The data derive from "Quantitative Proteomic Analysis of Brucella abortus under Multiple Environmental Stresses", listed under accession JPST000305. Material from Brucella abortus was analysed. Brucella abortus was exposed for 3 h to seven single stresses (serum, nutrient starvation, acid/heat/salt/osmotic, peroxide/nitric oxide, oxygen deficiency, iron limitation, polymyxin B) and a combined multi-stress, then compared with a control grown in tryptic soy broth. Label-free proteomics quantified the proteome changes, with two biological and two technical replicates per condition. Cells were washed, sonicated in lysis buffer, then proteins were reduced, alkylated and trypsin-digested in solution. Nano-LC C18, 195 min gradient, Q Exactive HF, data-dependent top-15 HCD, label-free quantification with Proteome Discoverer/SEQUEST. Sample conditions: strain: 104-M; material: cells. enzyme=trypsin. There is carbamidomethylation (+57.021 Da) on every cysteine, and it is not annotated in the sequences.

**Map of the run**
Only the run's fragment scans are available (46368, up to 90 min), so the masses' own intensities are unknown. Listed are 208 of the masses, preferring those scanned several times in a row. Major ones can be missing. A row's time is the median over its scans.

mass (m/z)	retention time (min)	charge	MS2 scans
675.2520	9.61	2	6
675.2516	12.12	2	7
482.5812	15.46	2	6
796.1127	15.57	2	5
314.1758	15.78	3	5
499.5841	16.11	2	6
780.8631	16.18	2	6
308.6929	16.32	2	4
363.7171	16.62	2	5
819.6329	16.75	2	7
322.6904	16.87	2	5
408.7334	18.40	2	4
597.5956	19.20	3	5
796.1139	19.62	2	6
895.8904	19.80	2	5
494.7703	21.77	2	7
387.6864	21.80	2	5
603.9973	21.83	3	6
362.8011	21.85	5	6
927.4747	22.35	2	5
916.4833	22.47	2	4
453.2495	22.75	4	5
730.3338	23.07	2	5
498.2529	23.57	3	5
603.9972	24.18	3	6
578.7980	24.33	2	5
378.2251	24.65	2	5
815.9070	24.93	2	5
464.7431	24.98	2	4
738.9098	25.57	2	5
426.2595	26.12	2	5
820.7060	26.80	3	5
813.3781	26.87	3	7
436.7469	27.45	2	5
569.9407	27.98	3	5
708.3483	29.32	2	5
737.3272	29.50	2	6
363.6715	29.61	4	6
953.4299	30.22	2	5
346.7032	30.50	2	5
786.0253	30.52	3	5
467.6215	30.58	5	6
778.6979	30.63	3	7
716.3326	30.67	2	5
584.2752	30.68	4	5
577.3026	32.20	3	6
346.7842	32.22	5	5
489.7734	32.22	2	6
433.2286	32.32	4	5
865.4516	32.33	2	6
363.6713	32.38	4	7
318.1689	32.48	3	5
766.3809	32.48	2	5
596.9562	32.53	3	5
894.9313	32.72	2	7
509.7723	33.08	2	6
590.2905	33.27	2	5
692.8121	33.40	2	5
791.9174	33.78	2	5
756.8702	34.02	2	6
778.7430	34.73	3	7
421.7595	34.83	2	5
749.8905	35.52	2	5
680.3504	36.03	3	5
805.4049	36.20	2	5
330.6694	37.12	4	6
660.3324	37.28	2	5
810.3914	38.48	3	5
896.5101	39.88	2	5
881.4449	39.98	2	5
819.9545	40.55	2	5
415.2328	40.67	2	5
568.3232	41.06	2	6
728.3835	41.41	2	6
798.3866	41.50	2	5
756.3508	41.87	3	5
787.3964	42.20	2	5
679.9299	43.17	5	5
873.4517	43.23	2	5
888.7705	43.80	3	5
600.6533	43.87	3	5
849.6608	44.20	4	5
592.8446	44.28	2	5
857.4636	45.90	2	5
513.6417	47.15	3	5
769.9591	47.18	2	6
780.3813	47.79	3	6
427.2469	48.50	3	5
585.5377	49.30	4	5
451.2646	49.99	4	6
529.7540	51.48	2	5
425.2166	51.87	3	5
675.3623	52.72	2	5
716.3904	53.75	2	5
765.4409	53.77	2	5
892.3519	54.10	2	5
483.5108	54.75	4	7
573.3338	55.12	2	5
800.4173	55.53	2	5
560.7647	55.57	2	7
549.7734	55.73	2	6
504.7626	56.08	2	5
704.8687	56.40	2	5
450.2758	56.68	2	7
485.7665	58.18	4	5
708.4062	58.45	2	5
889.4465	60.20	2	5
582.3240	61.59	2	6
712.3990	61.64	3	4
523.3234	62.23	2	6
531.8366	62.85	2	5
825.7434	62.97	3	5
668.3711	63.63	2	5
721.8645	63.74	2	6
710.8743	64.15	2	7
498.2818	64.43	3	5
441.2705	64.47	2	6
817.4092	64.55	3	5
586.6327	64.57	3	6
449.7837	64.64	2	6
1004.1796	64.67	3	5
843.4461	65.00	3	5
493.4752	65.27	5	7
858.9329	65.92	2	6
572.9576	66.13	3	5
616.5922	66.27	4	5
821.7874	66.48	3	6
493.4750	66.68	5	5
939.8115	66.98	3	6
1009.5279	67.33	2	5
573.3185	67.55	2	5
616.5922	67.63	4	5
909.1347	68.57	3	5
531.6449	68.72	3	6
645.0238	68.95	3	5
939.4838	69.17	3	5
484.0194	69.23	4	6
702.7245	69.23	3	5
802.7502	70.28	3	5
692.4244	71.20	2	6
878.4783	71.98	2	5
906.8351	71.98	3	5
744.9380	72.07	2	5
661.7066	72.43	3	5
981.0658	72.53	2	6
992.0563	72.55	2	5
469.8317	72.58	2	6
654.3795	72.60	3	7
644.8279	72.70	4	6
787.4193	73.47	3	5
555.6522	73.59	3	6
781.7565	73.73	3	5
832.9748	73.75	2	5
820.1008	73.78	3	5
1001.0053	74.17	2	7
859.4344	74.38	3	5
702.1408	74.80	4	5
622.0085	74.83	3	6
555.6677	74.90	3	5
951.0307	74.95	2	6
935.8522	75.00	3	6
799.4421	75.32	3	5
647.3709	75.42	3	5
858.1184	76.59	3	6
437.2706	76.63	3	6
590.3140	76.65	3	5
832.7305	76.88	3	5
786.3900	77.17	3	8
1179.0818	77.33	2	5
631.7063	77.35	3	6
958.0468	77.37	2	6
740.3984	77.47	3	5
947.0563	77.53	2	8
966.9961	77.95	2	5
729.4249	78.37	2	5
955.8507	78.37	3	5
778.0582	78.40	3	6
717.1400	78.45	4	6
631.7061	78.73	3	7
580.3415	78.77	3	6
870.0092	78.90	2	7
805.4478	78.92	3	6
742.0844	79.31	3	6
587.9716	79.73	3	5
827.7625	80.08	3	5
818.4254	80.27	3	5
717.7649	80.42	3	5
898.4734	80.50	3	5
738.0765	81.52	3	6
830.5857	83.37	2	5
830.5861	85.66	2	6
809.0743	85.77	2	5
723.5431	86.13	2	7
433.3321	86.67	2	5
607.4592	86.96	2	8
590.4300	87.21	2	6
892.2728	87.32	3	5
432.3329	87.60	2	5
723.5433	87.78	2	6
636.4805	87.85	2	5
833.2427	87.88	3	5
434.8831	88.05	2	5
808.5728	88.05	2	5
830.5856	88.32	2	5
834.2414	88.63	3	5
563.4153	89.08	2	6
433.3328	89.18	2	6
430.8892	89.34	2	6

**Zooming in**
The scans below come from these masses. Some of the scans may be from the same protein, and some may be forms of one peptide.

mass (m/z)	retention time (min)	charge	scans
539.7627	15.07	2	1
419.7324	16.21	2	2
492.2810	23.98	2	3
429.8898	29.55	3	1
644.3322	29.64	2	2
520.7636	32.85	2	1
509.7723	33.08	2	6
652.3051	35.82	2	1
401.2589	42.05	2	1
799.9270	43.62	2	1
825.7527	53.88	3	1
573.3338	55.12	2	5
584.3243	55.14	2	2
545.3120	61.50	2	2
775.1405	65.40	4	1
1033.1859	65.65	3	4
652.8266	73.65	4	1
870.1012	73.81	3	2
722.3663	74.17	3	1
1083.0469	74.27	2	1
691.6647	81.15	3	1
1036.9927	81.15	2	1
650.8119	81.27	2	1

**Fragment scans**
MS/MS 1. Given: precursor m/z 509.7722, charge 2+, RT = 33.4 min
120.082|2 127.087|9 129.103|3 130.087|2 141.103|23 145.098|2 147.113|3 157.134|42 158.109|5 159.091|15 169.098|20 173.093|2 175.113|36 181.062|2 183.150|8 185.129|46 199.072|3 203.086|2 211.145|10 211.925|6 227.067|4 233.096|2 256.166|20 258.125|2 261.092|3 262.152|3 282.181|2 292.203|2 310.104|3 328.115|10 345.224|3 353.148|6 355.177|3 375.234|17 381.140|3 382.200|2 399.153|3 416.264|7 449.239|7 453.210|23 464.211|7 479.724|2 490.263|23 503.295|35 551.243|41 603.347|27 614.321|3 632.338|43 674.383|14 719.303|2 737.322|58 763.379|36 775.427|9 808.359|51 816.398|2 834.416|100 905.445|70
Match: IAAMESAGIR 99%
Protein: Succinate--CoA ligase [ADP-forming] subunit alpha (sucD, Q57AX3)
Explained peaks: 157.134 -> a2; 185.129 -> b2; 203.086 -> internal AM; 233.096 -> internal ME-CO; 256.166 -> b3; 261.092 -> internal ME; 345.224 -> y3; 416.264 -> y4; 503.295 -> y5; 614.321 -> y6-H2O; 632.338 -> y6; 763.379 -> y7; 816.398 -> y8-H2O; 834.416 -> y8; 905.445 -> y9
Looks chimeric with: IPAWSSSDR/2 at m/z 509.75, with 211.145 -> b2; 282.181 -> b3; 464.211 -> y4; 551.243 -> y5; 737.322 -> y6; 808.359 -> y7

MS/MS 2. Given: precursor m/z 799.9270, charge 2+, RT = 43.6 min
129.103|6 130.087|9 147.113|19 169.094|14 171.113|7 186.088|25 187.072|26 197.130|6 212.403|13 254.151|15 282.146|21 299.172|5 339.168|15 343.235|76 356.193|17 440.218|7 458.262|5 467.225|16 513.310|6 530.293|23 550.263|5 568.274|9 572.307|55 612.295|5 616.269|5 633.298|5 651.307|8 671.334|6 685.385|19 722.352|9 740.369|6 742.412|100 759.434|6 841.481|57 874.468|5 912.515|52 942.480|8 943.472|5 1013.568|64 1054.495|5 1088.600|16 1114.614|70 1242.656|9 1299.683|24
Match: EGLGQTTAVGIGGDPVK 99%
Protein: Succinate--CoA ligase [ADP-forming] subunit alpha (sucD, Q57AX3)
Explained peaks: 129.103 -> y1-H2O; 130.087 -> y1-NH3; 147.113 -> y1; 171.113 -> internal GL; 186.088 -> internal GQ; 187.072 -> b2; 197.130 -> internal PV; 282.146 -> b3-H2O; 299.172 -> internal LGQ; 339.168 -> b4-H2O; 343.235 -> y3; 356.193 -> internal GLGQ; 458.262 -> y4; 467.225 -> b5-H2O; 568.274 -> b6-H2O; 572.307 -> y6; 685.385 -> y7; 742.412 -> y8; 841.481 -> y9; 912.515 -> y10; 1013.568 -> y11; 1114.614 -> y12; 1299.683 -> y14

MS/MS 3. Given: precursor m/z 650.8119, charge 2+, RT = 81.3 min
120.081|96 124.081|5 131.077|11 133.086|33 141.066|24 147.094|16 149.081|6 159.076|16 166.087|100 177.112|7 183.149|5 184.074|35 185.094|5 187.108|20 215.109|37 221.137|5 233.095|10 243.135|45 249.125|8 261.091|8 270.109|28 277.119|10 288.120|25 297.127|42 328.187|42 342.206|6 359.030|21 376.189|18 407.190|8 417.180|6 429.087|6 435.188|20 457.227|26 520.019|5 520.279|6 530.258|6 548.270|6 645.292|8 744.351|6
Match: GTEFIDVLEMF 99%
Protein: Succinate--CoA ligase [ADP-forming] subunit alpha (sucD, Q57AX3)
Explained peaks: 120.081 -> Imm-F; 141.066 -> b2-H2O; 159.076 -> b2; 166.087 -> y1; 233.095 -> internal EM-CO; 243.135 -> internal LE; 249.125 -> internal EF-CO; 261.091 -> internal EM; 270.109 -> b3-H2O; 277.119 -> internal EF; 288.120 -> b3; 297.127 -> y2; 328.187 -> internal IDV; 376.189 -> internal FID; 407.190 -> a4; 417.180 -> b4-H2O; 435.188 -> b4; 457.227 -> internal DVLE; 520.279 -> a5; 530.258 -> b5-H2O; 548.270 -> b5; 645.292 -> b6-H2O; 744.351 -> b7-H2O

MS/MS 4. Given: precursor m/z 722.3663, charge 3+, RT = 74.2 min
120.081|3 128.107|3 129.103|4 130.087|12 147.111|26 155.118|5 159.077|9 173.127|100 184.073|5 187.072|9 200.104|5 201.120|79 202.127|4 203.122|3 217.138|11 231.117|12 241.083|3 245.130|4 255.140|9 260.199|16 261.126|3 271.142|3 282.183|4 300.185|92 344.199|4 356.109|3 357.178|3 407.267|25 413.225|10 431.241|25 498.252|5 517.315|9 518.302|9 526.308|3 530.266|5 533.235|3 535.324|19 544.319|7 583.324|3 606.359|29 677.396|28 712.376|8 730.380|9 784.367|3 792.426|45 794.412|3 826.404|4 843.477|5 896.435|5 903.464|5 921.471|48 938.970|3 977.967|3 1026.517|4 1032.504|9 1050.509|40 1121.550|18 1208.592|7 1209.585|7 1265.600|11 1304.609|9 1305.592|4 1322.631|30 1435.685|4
Match: SIVMIGEIGGSAEEDAAQFLK 99%
Protein: Succinate--CoA ligase [ADP-forming] subunit alpha (sucD, Q57AX3)
Explained peaks: 120.081 -> Imm-F; 129.103 -> y1-H2O; 130.087 -> y1-NH3; 147.111 -> y1; 159.077 -> internal SA; 173.127 -> a2; 187.072 -> internal GE; 200.104 -> internal AQ; 201.120 -> b2; 203.122 -> internal VM-CO; 217.138 -> internal MI-CO; 231.117 -> internal VM; 245.130 -> internal MI; 260.199 -> y2; 271.142 -> internal AAQ; 282.183 -> b3-H2O; 344.199 -> internal IVM; 357.178 -> internal GEIG; 407.267 -> y3; 413.225 -> b4-H2O; 517.315 -> y4-H2O; 518.302 -> y4-NH3; 526.308 -> b5-H2O; 535.324 -> y4; 544.319 -> b5; 583.324 -> b6-H2O; 606.359 -> y5; 677.396 -> y6; 712.376 -> b7-H2O; 730.380 -> b7; 792.426 -> y7; 843.477 -> b8; 903.464 -> y8-H2O; 921.471 -> y8; 1026.517 -> b11-H2O; 1032.504 -> y9-H2O; 1050.509 -> y9; 1121.550 -> y10; 1208.592 -> y11; 1209.585 -> y11 iso1; 1265.600 -> y12; 1304.609 -> y13-H2O; 1305.592 -> y13-NH3; 1322.631 -> y13; 1435.685 -> y14

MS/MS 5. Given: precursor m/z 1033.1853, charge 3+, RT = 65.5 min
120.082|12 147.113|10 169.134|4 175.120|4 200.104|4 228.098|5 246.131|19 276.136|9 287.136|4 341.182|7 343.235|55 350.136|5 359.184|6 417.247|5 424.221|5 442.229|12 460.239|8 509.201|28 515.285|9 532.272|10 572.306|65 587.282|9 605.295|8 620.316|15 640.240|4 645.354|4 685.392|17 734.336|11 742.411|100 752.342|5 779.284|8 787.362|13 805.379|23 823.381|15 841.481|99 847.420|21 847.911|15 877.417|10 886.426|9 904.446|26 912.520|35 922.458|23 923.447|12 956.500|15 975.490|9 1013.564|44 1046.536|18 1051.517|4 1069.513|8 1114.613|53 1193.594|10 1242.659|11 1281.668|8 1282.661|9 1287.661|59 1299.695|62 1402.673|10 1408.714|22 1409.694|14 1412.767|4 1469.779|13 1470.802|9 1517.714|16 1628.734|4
Relative to scan 2, this peptide measures about 1498.69 Da heavier. Recurring here: scan 2's y6, y7, y8, y9, y10, y11, y12 and y14.
Match: SGTLTYEAVFQTSNEGLGQTTAVGIGGDPVK 99%
Protein: Succinate--CoA ligase [ADP-forming] subunit alpha (sucD, Q57AX3)
Explained peaks: 120.082 -> Imm-F; 147.113 -> y1; 228.098 -> b3-H2O; 276.136 -> internal FQ; 287.136 -> internal GQT; 341.182 -> b4-H2O; 343.235 -> y3; 442.229 -> b5-H2O; 460.239 -> b5; 515.285 -> y5; 572.306 -> y6; 605.295 -> b6-H2O; 685.392 -> y7; 734.336 -> b7-H2O; 742.411 -> y8; 752.342 -> b7; 805.379 -> b8-H2O; 823.381 -> b8; 841.481 -> y9; 904.446 -> b9-H2O; 912.520 -> y10; 922.458 -> b9; 1013.564 -> y11; 1051.517 -> b10-H2O; 1069.513 -> b10; 1114.613 -> y12; 1242.659 -> y13; 1281.668 -> y14-H2O; 1282.661 -> y14-NH3; 1299.695 -> y14; 1412.767 -> y15; 1469.779 -> y16; 1628.734 -> b15
Looks chimeric with: FDSAQDDPSFDPVLDLER/2 at m/z 1033.48, with 175.120 -> y1; 350.136 -> b3; 417.247 -> y3; 532.272 -> y4; 645.354 -> y5; 779.284 -> b7; 956.500 -> y8; 1287.661 -> y11; 1517.714 -> y13

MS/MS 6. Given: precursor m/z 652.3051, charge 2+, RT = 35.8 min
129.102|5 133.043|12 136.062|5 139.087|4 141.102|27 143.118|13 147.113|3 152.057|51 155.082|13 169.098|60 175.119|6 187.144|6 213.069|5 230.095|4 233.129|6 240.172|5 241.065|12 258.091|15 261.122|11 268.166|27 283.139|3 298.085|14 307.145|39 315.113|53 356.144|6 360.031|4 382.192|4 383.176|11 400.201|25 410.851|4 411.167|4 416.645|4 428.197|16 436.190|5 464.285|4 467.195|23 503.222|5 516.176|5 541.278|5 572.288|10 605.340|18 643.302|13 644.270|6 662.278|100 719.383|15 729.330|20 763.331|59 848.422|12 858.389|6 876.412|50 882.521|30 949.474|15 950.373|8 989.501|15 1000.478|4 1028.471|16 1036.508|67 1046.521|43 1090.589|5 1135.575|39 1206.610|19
Match: CPGILTPEECK 99%
Protein: Succinate--CoA ligase [ADP-forming] subunit alpha (sucD, Q57AX3)
Explained peaks: 129.102 -> y1-H2O; 133.043 -> a1; 147.113 -> y1; 155.082 -> internal PG; 230.095 -> a2; 258.091 -> b2; 268.166 -> internal PGI; 307.145 -> y2; 315.113 -> b3; 356.144 -> internal PEE; 400.201 -> a4; 428.197 -> b4; 436.190 -> y3; 516.176 -> internal PEEC; 541.278 -> b5; 572.288 -> y10 2+; 643.302 -> precursor-H2O 2+; 644.270 -> y5-H2O; 662.278 -> y5; 763.331 -> y6; 876.412 -> y7; 989.501 -> y8; 1046.521 -> y9

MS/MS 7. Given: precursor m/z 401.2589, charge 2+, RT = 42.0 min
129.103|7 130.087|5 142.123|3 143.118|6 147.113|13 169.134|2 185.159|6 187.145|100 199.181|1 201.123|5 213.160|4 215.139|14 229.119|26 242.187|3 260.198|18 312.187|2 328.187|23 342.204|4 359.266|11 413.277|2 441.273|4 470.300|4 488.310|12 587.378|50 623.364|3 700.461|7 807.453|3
Match: TLVEVLK 99%
Protein: Succinate--CoA ligase [ADP-forming] subunit alpha (sucD, Q57AX3)
Explained peaks: 129.103 -> y1-H2O; 130.087 -> y1-NH3; 147.113 -> y1; 187.145 -> a2; 201.123 -> internal VE-CO; 213.160 -> internal LV; 215.139 -> b2; 229.119 -> internal VE; 242.187 -> y2-H2O; 260.198 -> y2; 328.187 -> internal VEV; 342.204 -> internal LVE; 359.266 -> y3; 441.273 -> internal LVEV; 470.300 -> y4-H2O; 488.310 -> y4; 587.378 -> y5; 700.461 -> y6

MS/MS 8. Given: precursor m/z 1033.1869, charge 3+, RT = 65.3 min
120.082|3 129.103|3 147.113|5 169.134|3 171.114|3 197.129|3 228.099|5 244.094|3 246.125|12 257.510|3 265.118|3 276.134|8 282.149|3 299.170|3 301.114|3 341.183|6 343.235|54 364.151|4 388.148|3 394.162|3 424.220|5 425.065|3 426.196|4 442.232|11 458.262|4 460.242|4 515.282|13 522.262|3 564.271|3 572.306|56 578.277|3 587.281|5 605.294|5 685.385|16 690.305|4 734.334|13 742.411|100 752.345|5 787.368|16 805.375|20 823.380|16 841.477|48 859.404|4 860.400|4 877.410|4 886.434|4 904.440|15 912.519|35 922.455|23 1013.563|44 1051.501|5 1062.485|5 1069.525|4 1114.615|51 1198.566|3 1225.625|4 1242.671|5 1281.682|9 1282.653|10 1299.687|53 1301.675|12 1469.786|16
The same precursor as scan 5 and at about the same time. Recurring here: scan 5's y8, y9, y10, y11, y12, y13, y14 and y16.
Match: SGTLTYEAVFQTSNEGLGQTTAVGIGGDPVK 99%
Protein: Succinate--CoA ligase [ADP-forming] subunit alpha (sucD, Q57AX3)
Explained peaks: 120.082 -> Imm-F; 129.103 -> y1-H2O; 147.113 -> y1; 169.134 -> internal PV-CO; 171.114 -> internal AV; 197.129 -> internal PV; 228.099 -> b3-H2O; 244.094 -> internal NE; 265.118 -> internal TY; 276.134 -> internal FQ; 299.170 -> internal LGQ; 301.114 -> internal NEG; 341.183 -> b4-H2O; 343.235 -> y3; 364.151 -> internal YEA; 388.148 -> internal SNEG; 394.162 -> internal TYE; 442.232 -> b5-H2O; 458.262 -> y4; 460.242 -> b5; 515.282 -> y5; 572.306 -> y6; 605.294 -> b6-H2O; 685.385 -> y7; 734.334 -> b7-H2O; 742.411 -> y8; 752.345 -> b7; 805.375 -> b8-H2O; 823.380 -> b8; 841.477 -> y9; 904.440 -> b9-H2O; 912.519 -> y10; 922.455 -> b9; 1013.563 -> y11; 1051.501 -> b10-H2O; 1069.525 -> b10; 1114.615 -> y12; 1242.671 -> y13; 1281.682 -> y14-H2O; 1282.653 -> y14-NH3; 1299.687 -> y14; 1469.786 -> y16

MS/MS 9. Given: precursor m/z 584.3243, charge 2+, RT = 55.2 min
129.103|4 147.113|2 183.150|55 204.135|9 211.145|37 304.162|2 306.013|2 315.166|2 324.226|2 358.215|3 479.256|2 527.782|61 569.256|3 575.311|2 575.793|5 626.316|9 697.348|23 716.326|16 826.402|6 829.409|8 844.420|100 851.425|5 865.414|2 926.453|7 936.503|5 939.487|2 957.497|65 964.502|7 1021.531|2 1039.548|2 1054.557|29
Match: LPIFATVAEGK + a sodium ion in place of a proton (+21.982 Da) (site open) 90%
Protein: Succinate--CoA ligase [ADP-forming] subunit alpha (sucD, Q57AX3)
Explained peaks: 129.103 -> y1-H2O; 147.113 -> y1; 183.150 -> a2; 204.135 -> y2; 211.145 -> b2; 324.226 -> b3; 358.215 -> internal PIF; 479.256 -> y9 2+; 527.782 -> y10 2+; 626.316 -> y6; 697.348 -> y7; 826.402 -> y8-H2O; 844.420 -> y8; 939.487 -> y9-H2O; 957.497 -> y9; 964.502 -> b9; 1021.531 -> b10; 1054.557 -> y10

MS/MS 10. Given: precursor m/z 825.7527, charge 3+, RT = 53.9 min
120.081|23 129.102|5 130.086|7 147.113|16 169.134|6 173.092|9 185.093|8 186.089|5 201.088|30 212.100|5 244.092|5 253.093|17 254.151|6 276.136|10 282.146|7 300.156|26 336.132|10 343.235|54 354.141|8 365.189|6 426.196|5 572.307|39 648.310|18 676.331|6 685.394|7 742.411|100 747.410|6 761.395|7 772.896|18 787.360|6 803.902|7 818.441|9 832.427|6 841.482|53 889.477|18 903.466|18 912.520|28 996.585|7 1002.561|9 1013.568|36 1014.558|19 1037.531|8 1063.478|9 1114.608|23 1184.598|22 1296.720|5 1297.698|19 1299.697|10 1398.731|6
Against scan 5, this peptide measures about 622.30 Da lighter. Recurring here: that scan's y6, y7, y8, y9, y10, y11, y12 and y14. Moved by the same mass: that scan's b8 to 201.088 (b2 here), b9 to 300.156 (b3 here).
Match: EAVFQTSNEGLGQTTAVGIGGDPVK 99%
Protein: Succinate--CoA ligase [ADP-forming] subunit alpha (sucD, Q57AX3)
Explained peaks: 120.081 -> Imm-F; 129.102 -> y1-H2O; 130.086 -> y1-NH3; 147.113 -> y1; 173.092 -> a2; 186.089 -> internal GQ; 201.088 -> b2; 244.092 -> internal NE; 276.136 -> internal FQ; 282.146 -> b3-H2O; 300.156 -> b3; 343.235 -> y3; 572.307 -> y6; 676.331 -> b6; 685.394 -> y7; 742.411 -> y8; 841.482 -> y9; 912.520 -> y10; 1013.568 -> y11; 1063.478 -> b10; 1114.608 -> y12; 1299.697 -> y14

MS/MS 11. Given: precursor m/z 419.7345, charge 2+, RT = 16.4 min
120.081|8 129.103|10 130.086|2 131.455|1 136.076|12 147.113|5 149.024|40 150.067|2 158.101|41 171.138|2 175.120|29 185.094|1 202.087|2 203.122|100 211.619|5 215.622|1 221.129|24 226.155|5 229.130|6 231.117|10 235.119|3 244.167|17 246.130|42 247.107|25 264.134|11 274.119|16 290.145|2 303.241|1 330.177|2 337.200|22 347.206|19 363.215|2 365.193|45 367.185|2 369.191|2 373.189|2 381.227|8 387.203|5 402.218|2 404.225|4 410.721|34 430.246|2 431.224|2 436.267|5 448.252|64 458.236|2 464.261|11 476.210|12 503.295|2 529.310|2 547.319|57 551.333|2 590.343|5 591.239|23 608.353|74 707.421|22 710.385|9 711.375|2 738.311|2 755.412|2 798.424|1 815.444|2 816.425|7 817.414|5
Match: MVGGIHPK 99%
Protein: Succinate--CoA ligase [ADP-forming] subunit alpha (sucD, Q57AX3)
Explained peaks: 129.103 -> y1-H2O; 130.086 -> y1-NH3; 147.113 -> y1; 203.122 -> a2; 226.155 -> y2-H2O; 231.117 -> b2; 244.167 -> y2; 363.215 -> y3-H2O; 365.193 -> internal GGIH; 381.227 -> y3; 551.333 -> y5; 608.353 -> y6; 707.421 -> y7

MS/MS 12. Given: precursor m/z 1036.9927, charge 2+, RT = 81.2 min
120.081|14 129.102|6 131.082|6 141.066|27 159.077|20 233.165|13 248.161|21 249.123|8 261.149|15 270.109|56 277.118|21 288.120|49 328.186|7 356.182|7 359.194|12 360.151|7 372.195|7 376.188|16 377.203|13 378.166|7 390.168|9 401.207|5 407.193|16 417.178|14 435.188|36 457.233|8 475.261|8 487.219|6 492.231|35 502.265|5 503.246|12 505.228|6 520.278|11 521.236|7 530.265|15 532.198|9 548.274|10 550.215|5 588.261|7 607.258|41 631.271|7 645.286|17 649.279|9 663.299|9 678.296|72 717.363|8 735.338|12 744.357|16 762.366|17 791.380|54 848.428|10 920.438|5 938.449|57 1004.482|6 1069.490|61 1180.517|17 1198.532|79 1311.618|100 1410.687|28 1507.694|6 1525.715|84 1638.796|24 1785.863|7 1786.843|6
Relative to scan 3, the neutral mass is about 772.36 Da heavier. Shared peaks include scan 3's b2, b3, b4 and b5. Shifted by that mass: scan 3's y1 to 938.449 (y8 here), y2 to 1069.490 (y9 here).
Match: GTEFIDVLEMFLADDETK 99%
Protein: Succinate--CoA ligase [ADP-forming] subunit alpha (sucD, Q57AX3)
Explained peaks: 120.081 -> Imm-F; 129.102 -> y1-H2O; 131.082 -> a2; 141.066 -> b2-H2O; 159.077 -> b2; 248.161 -> y2; 249.123 -> internal EF-CO; 270.109 -> b3-H2O; 277.118 -> internal EF; 288.120 -> b3; 328.186 -> internal IDV; 359.194 -> y3-H2O; 376.188 -> internal FID; 377.203 -> y3; 378.166 -> internal TEF; 407.193 -> a4; 417.178 -> b4-H2O; 435.188 -> b4; 457.233 -> internal DVLE; 492.231 -> y4; 505.228 -> internal EFID; 520.278 -> a5; 530.265 -> b5-H2O; 548.274 -> b5; 607.258 -> y5; 645.286 -> b6-H2O; 663.299 -> b6; 678.296 -> y6; 744.357 -> b7-H2O; 762.366 -> b7; 791.380 -> y7; 920.438 -> y8-H2O; 938.449 -> y8; 1069.490 -> y9; 1180.517 -> y10-H2O; 1198.532 -> y10; 1311.618 -> y11; 1410.687 -> y12; 1507.694 -> y13-H2O; 1525.715 -> y13; 1638.796 -> y14; 1785.863 -> y15

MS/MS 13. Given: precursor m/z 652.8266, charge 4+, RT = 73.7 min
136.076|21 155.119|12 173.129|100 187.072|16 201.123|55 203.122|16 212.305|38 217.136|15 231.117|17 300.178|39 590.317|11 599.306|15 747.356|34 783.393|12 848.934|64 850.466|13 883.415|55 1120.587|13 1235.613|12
Compared with scan 4, this peptide measures about 443.20 Da heavier. The peaks in common include that scan's b2. Moved by the same mass: that scan's y1 to 590.317 (y5 here), y3 to 850.466 (y7 here), y6 to 1120.587 (y10 here), y7 to 1235.613 (y11 here).
Match: SIVMIGEIGGSAEEDAAQFLKDEAK 90%
Protein: Succinate--CoA ligase [ADP-forming] subunit alpha (sucD, Q57AX3)
Explained peaks: 173.129 -> a2; 187.072 -> internal GE; 201.123 -> b2; 203.122 -> internal VM-CO; 231.117 -> internal VM; 590.317 -> y5; 747.356 -> y13 2+; 850.466 -> y7; 883.415 -> y17 2+; 1120.587 -> y10; 1235.613 -> y11

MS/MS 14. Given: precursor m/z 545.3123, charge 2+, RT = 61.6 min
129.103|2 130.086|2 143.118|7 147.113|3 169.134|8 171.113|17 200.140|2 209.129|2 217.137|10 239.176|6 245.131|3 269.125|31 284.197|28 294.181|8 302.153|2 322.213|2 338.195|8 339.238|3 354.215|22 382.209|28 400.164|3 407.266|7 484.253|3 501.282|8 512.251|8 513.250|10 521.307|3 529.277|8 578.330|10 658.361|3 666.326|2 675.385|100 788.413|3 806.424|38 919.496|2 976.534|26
Match: IGIMPGNIFK 99%
Protein: Succinate--CoA ligase [ADP-forming] subunit alpha (sucD, Q57AX3)
Explained peaks: 129.103 -> y1-H2O; 130.086 -> y1-NH3; 143.118 -> a2; 147.113 -> y1; 171.113 -> b2; 217.137 -> internal IM-CO; 245.131 -> internal IM; 269.125 -> internal PGN; 284.197 -> b3; 294.181 -> y2; 302.153 -> internal GIM; 338.195 -> y6 2+; 382.209 -> internal PGNI; 400.164 -> internal MPGN; 407.266 -> y3; 521.307 -> y4; 529.277 -> internal PGNIF; 578.330 -> y5; 658.361 -> y6-NH3; 666.326 -> b7-NH3; 675.385 -> y6; 806.424 -> y7; 919.496 -> y8; 976.534 -> y9

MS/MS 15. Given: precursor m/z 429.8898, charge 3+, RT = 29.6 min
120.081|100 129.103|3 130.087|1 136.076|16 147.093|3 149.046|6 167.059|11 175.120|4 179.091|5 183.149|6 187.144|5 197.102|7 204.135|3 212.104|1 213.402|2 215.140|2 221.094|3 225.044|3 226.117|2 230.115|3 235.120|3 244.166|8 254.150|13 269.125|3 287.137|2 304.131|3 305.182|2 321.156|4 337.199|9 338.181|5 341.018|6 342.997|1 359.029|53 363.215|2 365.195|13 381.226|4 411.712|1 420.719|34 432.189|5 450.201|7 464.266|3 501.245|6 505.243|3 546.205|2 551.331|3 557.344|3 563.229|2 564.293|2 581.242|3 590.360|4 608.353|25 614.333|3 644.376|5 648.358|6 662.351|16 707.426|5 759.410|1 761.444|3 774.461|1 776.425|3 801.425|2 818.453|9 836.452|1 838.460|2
Relative to scan 11, this peptide measures about 449.19 Da heavier. Shared peaks include that scan's y2, y3, y5, y6 and y7.
Match: YGTQMVGGIHPK 99%
Protein: Succinate--CoA ligase [ADP-forming] subunit alpha (sucD, Q57AX3)
Explained peaks: 129.103 -> y1-H2O; 130.087 -> y1-NH3; 136.076 -> Imm-Y; 221.094 -> b2; 244.166 -> y2; 304.131 -> b3-H2O; 363.215 -> y3-H2O; 381.226 -> y3; 432.189 -> b4-H2O; 450.201 -> b4; 551.331 -> y5; 563.229 -> b5-H2O; 581.242 -> b5; 608.353 -> y6; 707.426 -> y7; 838.460 -> y8

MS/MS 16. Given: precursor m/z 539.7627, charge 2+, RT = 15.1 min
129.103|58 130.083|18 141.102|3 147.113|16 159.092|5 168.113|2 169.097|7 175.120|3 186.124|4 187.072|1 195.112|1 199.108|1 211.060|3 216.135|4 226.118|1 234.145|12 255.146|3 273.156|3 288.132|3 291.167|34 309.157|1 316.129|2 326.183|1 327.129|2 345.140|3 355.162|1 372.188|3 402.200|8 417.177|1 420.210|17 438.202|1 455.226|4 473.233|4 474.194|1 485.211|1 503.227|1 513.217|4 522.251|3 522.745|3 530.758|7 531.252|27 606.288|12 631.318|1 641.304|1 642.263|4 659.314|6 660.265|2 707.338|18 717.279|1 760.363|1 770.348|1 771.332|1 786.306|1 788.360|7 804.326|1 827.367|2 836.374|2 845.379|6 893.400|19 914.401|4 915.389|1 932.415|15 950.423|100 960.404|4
Match: KGGETWEGSK 99%
Protein: Succinate--CoA ligase [ADP-forming] subunit alpha (sucD, Q57AX3)
Explained peaks: 129.103 -> y1-H2O; 147.113 -> y1; 159.092 -> Imm-W; 168.113 -> b2-H2O; 169.097 -> b2-NH3; 186.124 -> b2; 187.072 -> internal GE; 216.135 -> y2-H2O; 226.118 -> b3-NH3; 234.145 -> y2; 273.156 -> y3-H2O; 288.132 -> internal TW; 291.167 -> y3; 316.129 -> internal WE; 345.140 -> internal GGET; 355.162 -> b4-NH3; 372.188 -> b4; 402.200 -> y4-H2O; 417.177 -> internal ETW; 420.210 -> y4; 438.202 -> y8-H2O 2+; 455.226 -> b5-H2O; 473.233 -> b5; 530.758 -> precursor-H2O 2+; 531.252 -> precursor-NH3 2+; 606.288 -> y5; 631.318 -> a6; 641.304 -> b6-H2O; 659.314 -> b6; 707.338 -> y6; 760.363 -> a7; 770.348 -> b7-H2O; 771.332 -> b7-NH3; 788.360 -> b7; 827.367 -> b8-H2O; 836.374 -> y7; 845.379 -> b8; 893.400 -> y8; 914.401 -> b9-H2O; 915.389 -> b9-NH3; 932.415 -> b9; 950.423 -> y9

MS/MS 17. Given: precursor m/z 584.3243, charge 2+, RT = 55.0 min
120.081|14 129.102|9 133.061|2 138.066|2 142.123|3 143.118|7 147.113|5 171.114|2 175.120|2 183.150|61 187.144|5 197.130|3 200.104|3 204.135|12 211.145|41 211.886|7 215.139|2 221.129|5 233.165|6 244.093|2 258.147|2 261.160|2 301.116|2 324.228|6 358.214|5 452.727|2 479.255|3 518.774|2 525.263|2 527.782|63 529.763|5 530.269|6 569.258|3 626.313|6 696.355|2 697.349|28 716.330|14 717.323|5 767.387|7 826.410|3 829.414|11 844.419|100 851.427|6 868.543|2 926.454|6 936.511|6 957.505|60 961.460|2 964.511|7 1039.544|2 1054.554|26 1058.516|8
The same precursor as scan 9 and at about the same time. Recurring here: that scan's y2, y6, y7, y8, y9, y9 2+, y10 and y10 2+.
Match: LPIFATVAEGK with a sodium ion in place of a proton (+21.982 Da); the site is not settled 90%
Protein: Succinate--CoA ligase [ADP-forming] subunit alpha (sucD, Q57AX3)
Explained peaks: 120.081 -> Imm-F; 129.102 -> y1-H2O; 143.118 -> internal VA-CO; 147.113 -> y1; 171.114 -> internal VA; 183.150 -> a2; 204.135 -> y2; 211.145 -> b2; 233.165 -> internal IF-CO; 261.160 -> internal IF; 324.228 -> b3; 358.214 -> internal PIF; 479.255 -> y9 2+; 518.774 -> y10-H2O 2+; 525.263 -> y5; 527.782 -> y10 2+; 626.313 -> y6; 697.349 -> y7; 826.410 -> y8-H2O; 844.419 -> y8; 957.505 -> y9; 964.511 -> b9; 1054.554 -> y10

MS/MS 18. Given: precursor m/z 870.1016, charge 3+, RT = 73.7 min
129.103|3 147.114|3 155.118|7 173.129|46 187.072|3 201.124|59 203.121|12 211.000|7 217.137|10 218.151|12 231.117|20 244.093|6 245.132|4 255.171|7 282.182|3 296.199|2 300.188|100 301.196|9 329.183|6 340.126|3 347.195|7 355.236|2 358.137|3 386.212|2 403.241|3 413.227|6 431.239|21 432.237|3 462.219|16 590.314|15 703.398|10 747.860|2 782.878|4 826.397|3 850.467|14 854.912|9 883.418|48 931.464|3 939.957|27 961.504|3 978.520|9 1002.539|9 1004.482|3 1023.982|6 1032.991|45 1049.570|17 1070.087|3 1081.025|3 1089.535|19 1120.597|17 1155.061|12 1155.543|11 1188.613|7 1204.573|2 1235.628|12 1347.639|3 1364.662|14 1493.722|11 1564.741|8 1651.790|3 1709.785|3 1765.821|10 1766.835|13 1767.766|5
The same neutral mass as scan 13, at another charge and at about the same time. Recurring here: that scan's b2, y5, y7, y10, y11 and y17 2+.
Match: SIVMIGEIGGSAEEDAAQFLKDEAK 99%
Protein: Succinate--CoA ligase [ADP-forming] subunit alpha (sucD, Q57AX3)
Explained peaks: 129.103 -> y1-H2O; 147.114 -> y1; 173.129 -> a2; 187.072 -> internal GE; 201.124 -> b2; 203.121 -> internal VM-CO; 217.137 -> internal MI-CO; 218.151 -> y2; 231.117 -> internal VM; 245.132 -> internal MI; 282.182 -> b3-H2O; 300.188 -> b3; 329.183 -> y3-H2O; 347.195 -> y3; 403.241 -> a4; 413.227 -> b4-H2O; 431.239 -> b4; 462.219 -> y4; 590.314 -> y5; 703.398 -> y6; 782.878 -> y14 2+; 826.397 -> y15 2+; 850.467 -> y7; 854.912 -> y16 2+; 883.418 -> y17 2+; 939.957 -> y18 2+; 961.504 -> y8-NH3; 978.520 -> y8; 1004.482 -> y19 2+; 1023.982 -> y20-H2O 2+; 1032.991 -> y20 2+; 1049.570 -> y9; 1081.025 -> y21-NH3 2+; 1089.535 -> y21 2+; 1120.597 -> y10; 1155.061 -> y22 2+; 1204.573 -> y23 2+; 1235.628 -> y11; 1347.639 -> y12-NH3; 1364.662 -> y12; 1493.722 -> y13; 1564.741 -> y14; 1651.790 -> y15; 1765.821 -> y17; 1766.835 -> y17 iso1

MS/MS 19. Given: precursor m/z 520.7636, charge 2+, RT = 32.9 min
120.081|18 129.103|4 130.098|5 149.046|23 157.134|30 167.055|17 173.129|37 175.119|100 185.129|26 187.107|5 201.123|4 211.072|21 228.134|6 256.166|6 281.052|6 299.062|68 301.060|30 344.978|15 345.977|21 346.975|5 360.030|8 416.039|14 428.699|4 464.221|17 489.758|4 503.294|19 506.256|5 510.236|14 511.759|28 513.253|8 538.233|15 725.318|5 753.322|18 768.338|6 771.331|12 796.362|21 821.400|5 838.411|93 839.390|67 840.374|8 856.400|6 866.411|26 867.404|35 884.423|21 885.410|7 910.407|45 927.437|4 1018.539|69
Compared with scan 1, the neutral mass is about 21.98 Da heavier. The peaks in common include that scan's b2, b3 and y5. Shifted by that mass: scan 1's y8 to 856.400, y9 to 927.437.
Match: IAAMESAGIR + a sodium ion in place of a proton (+21.982 Da) (site open) 90%
Protein: Succinate--CoA ligase [ADP-forming] subunit alpha (sucD, Q57AX3)
Explained peaks: 157.134 -> a2; 175.119 -> y1; 185.129 -> b2; 256.166 -> b3; 428.699 -> y8 2+; 464.221 -> y9 2+; 503.294 -> y5; 510.236 -> a5; 511.759 -> precursor-H2O 2+; 538.233 -> b5; 753.322 -> b8; 768.338 -> y7-NH3; 838.411 -> a9; 856.400 -> y8; 866.411 -> b9; 910.407 -> y9-NH3; 927.437 -> y9

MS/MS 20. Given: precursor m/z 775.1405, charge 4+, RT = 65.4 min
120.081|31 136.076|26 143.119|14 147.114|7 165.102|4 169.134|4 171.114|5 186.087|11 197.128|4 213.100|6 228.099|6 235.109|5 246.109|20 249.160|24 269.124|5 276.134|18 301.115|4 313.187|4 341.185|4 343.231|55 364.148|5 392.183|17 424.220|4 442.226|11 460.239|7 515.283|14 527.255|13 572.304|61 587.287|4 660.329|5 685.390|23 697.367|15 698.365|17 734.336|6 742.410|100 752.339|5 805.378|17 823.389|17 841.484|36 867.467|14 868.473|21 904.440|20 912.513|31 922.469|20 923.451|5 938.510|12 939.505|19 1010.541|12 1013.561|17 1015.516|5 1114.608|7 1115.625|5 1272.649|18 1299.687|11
Same neutral mass as scan 5, at another charge and at about the same time. Shared peaks include that scan's y6, y7, y8, y9, y10, y11, y12 and y14.
Match: SGTLTYEAVFQTSNEGLGQTTAVGIGGDPVK 99%
Protein: Succinate--CoA ligase [ADP-forming] subunit alpha (sucD, Q57AX3)
Explained peaks: 120.081 -> Imm-F; 136.076 -> Imm-Y; 143.119 -> internal AV-CO; 147.114 -> y1; 169.134 -> internal PV-CO; 171.114 -> internal AV; 186.087 -> internal GQ; 197.128 -> internal PV; 228.099 -> b3-H2O; 246.109 -> b3; 276.134 -> internal FQ; 301.115 -> internal NEG; 341.185 -> b4-H2O; 343.231 -> y3; 364.148 -> internal YEA; 442.226 -> b5-H2O; 460.239 -> b5; 515.283 -> y5; 572.304 -> y6; 685.390 -> y7; 698.365 -> y15-NH3 2+; 734.336 -> b7-H2O; 742.410 -> y8; 752.339 -> b7; 805.378 -> b8-H2O; 823.389 -> b8; 841.484 -> y9; 904.440 -> b9-H2O; 912.513 -> y10; 922.469 -> b9; 1013.561 -> y11; 1114.608 -> y12; 1299.687 -> y14

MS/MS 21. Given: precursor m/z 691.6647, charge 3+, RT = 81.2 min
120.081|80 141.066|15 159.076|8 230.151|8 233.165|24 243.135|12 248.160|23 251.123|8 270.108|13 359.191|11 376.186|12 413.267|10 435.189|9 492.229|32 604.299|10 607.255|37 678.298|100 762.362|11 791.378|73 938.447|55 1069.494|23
Same neutral mass as scan 12, at another charge and at about the same time. Recurring here: that scan's b7, y2, y4, y5, y6, y7, y8 and y9.
Match: GTEFIDVLEMFLADDETK 99%
Protein: Succinate--CoA ligase [ADP-forming] subunit alpha (sucD, Q57AX3)
Explained peaks: 120.081 -> Imm-F; 141.066 -> b2-H2O; 159.076 -> b2; 230.151 -> y2-H2O; 243.135 -> internal LE; 248.160 -> y2; 270.108 -> b3-H2O; 359.191 -> y3-H2O; 376.186 -> internal FID; 435.189 -> b4; 492.229 -> y4; 607.255 -> y5; 678.298 -> y6; 762.362 -> b7; 791.378 -> y7; 938.447 -> y8; 1069.494 -> y9

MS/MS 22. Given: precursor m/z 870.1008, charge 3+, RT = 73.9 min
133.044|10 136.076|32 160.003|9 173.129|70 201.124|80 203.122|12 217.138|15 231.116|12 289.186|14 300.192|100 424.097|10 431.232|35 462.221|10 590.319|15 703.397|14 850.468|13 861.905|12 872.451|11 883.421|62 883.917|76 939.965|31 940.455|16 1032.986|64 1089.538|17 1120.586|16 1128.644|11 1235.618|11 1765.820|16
The same precursor as scan 18 and at about the same time. The peaks in common include scan 18's y7, y10, y11, y17, y17 2+, y18 2+, y20 2+ and y21 2+.
Match: SIVMIGEIGGSAEEDAAQFLKDEAK 99%
Protein: Succinate--CoA ligase [ADP-forming] subunit alpha (sucD, Q57AX3)
Explained peaks: 173.129 -> a2; 201.124 -> b2; 203.122 -> internal VM-CO; 231.116 -> internal VM; 300.192 -> b3; 431.232 -> b4; 462.221 -> y4; 590.319 -> y5; 703.397 -> y6; 850.468 -> y7; 883.421 -> y17 2+; 883.917 -> y17 2+ iso1; 939.965 -> y18 2+; 1032.986 -> y20 2+; 1089.538 -> y21 2+; 1120.586 -> y10; 1235.618 -> y11; 1765.820 -> y17

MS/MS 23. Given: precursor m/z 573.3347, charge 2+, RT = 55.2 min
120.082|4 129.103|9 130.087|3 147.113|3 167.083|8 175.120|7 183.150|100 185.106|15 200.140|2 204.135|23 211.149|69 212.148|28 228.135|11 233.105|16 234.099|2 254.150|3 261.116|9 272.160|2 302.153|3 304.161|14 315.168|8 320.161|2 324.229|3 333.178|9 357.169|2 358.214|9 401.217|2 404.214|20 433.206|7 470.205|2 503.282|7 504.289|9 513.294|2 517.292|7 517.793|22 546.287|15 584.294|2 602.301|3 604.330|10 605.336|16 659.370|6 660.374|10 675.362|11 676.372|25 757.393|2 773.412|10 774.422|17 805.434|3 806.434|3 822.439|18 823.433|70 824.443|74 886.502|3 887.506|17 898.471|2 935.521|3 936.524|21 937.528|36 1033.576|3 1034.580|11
Compared with scan 9, this peptide measures about 21.98 Da lighter. Recurring here: that scan's b3, y1 and y2. Moved by the same mass: scan 9's y6 to 604.330, y7 to 675.362, y8 to 822.439, y9 to 935.521.
Match: LPIFATVAEGK 99%
Protein: Succinate--CoA ligase [ADP-forming] subunit alpha (sucD, Q57AX3)
Explained peaks: 120.082 -> Imm-F; 129.103 -> y1-H2O; 130.087 -> y1-NH3; 147.113 -> y1; 183.150 -> a2; 204.135 -> y2; 254.150 -> internal ATV-H2O; 272.160 -> internal ATV; 302.153 -> internal FAT-H2O; 315.168 -> y3-H2O; 320.161 -> internal FAT; 324.229 -> b3; 333.178 -> y3; 358.214 -> internal PIF; 404.214 -> y4; 503.282 -> y5; 604.330 -> y6; 675.362 -> y7; 822.439 -> y8; 935.521 -> y9

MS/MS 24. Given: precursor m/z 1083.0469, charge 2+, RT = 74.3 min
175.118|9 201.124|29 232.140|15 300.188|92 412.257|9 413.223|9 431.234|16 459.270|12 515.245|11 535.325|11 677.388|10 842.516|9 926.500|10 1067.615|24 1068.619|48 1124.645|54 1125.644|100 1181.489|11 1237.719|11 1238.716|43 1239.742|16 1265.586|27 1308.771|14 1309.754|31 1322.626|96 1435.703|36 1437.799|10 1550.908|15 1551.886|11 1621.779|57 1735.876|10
Same neutral mass as scan 4, at another charge and at about the same time. Shared peaks include that scan's b2, y4, y6, y12, y13 and y14.
Match: SIVMIGEIGGSAEEDAAQFLK 90%
Protein: Succinate--CoA ligase [ADP-forming] subunit alpha (sucD, Q57AX3)
Explained peaks: 201.124 -> b2; 300.188 -> b3; 413.223 -> b4-H2O; 431.234 -> b4; 535.325 -> y4; 677.388 -> y6; 1265.586 -> y12; 1322.626 -> y13; 1435.703 -> y14; 1621.779 -> y16
Looks chimeric with: AVNTEVLQALGPEGVLINIGR/2 at m/z 1082.11, with 175.118 -> y1; 232.140 -> y2; 459.270 -> y4; 515.245 -> b5; 926.500 -> b9; 1124.645 -> y11; 1308.771 -> y13

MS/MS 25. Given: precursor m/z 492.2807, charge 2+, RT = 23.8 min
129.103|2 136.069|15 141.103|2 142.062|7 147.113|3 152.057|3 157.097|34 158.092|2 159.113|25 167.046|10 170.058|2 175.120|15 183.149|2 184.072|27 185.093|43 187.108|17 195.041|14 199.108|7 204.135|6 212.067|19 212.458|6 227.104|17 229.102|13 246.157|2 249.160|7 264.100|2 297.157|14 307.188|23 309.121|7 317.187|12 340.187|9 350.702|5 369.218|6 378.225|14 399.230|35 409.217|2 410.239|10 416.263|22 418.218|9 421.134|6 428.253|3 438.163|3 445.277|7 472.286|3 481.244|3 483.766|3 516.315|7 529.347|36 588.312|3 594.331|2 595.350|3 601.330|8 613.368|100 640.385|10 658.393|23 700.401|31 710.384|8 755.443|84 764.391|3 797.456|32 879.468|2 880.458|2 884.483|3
Match: VSPSPAQLGK 99%
Protein: Succinate--CoA ligase [ADP-forming] subunit alpha (sucD, Q57AX3)
Explained peaks: 129.103 -> y1-H2O; 147.113 -> y1; 159.113 -> a2; 187.108 -> b2; 204.135 -> y2; 297.157 -> internal PAQ; 307.188 -> y6 2+; 350.702 -> y7 2+; 399.230 -> y8 2+; 410.239 -> internal PAQL; 428.253 -> y4-NH3; 445.277 -> y4; 481.244 -> internal PSPAQ; 483.766 -> precursor-NH3 2+; 516.315 -> y5; 613.368 -> y6; 700.401 -> y7; 797.456 -> y8; 884.483 -> y9
Looks chimeric with: NNPELVAAR/2 at m/z 492.27, with 175.120 -> y1; 246.157 -> y2; 416.263 -> y4; 529.347 -> y5; 658.393 -> y6; 755.443 -> y7

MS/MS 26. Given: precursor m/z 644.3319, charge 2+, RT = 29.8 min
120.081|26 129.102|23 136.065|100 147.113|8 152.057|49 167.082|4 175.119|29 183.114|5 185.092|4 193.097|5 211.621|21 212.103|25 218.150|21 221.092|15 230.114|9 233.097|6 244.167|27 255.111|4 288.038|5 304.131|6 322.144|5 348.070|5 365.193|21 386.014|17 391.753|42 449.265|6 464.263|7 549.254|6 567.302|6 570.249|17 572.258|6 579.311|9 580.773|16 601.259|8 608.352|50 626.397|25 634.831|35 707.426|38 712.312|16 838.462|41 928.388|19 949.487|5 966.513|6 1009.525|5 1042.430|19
The same neutral mass as scan 15, in a different charge state and at about the same time. Shared peaks include scan 15's b2, y2, y6, y7 and y8.
Match: YGTQMVGGIHPK 99%
Protein: Succinate--CoA ligase [ADP-forming] subunit alpha (sucD, Q57AX3)
Explained peaks: 129.102 -> y1-H2O; 147.113 -> y1; 193.097 -> a2; 221.092 -> b2; 244.167 -> y2; 304.131 -> b3-H2O; 322.144 -> b3; 365.193 -> internal GGIH; 608.352 -> y6; 707.426 -> y7; 838.462 -> y8; 949.487 -> y9-NH3; 966.513 -> y9

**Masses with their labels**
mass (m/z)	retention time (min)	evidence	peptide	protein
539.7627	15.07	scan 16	KGGETWEGSK	sucD
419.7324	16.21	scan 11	MVGGIHPK	sucD
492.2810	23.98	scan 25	VSPSPAQLGK	sucD
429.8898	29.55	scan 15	YGTQMVGGIHPK	sucD
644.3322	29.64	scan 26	YGTQMVGGIHPK	sucD
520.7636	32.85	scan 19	IAAMESAGIR + a sodium ion in place of a proton (+21.982 Da) (site open)	sucD
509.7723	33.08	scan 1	IAAMESAGIR	sucD
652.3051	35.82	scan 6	CPGILTPEECK	sucD
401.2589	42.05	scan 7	TLVEVLK	sucD
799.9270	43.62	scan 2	EGLGQTTAVGIGGDPVK	sucD
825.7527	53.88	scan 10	EAVFQTSNEGLGQTTAVGIGGDPVK	sucD
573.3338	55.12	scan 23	LPIFATVAEGK	sucD
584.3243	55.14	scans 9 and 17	LPIFATVAEGK, carrying a sodium ion in place of a proton (+21.982 Da) at an undetermined site	sucD
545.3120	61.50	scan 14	IGIMPGNIFK	sucD
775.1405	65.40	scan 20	SGTLTYEAVFQTSNEGLGQTTAVGIGGDPVK	sucD
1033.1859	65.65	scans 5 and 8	SGTLTYEAVFQTSNEGLGQTTAVGIGGDPVK	sucD
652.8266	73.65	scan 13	SIVMIGEIGGSAEEDAAQFLKDEAK	sucD
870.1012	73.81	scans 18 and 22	SIVMIGEIGGSAEEDAAQFLKDEAK	sucD
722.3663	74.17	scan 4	SIVMIGEIGGSAEEDAAQFLK	sucD
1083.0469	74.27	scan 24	SIVMIGEIGGSAEEDAAQFLK	sucD
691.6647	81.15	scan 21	GTEFIDVLEMFLADDETK	sucD
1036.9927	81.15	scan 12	GTEFIDVLEMFLADDETK	sucD
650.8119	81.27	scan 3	GTEFIDVLEMF	sucD

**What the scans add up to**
- Scans 1, 2, 3, 4, 5, 6, 7, 8, 9, 10, 11, 12, 13, 14, 15, 16, 17, 18, 19, 20, 21, 22, 23, 24, 25 and 26: 16 peptides of Succinate--CoA ligase [ADP-forming] subunit alpha (sucD, Q57AX3). These scans cover residues 32-53, 57-67, 130-150, 160-233 and 273-299 of its 300 residues.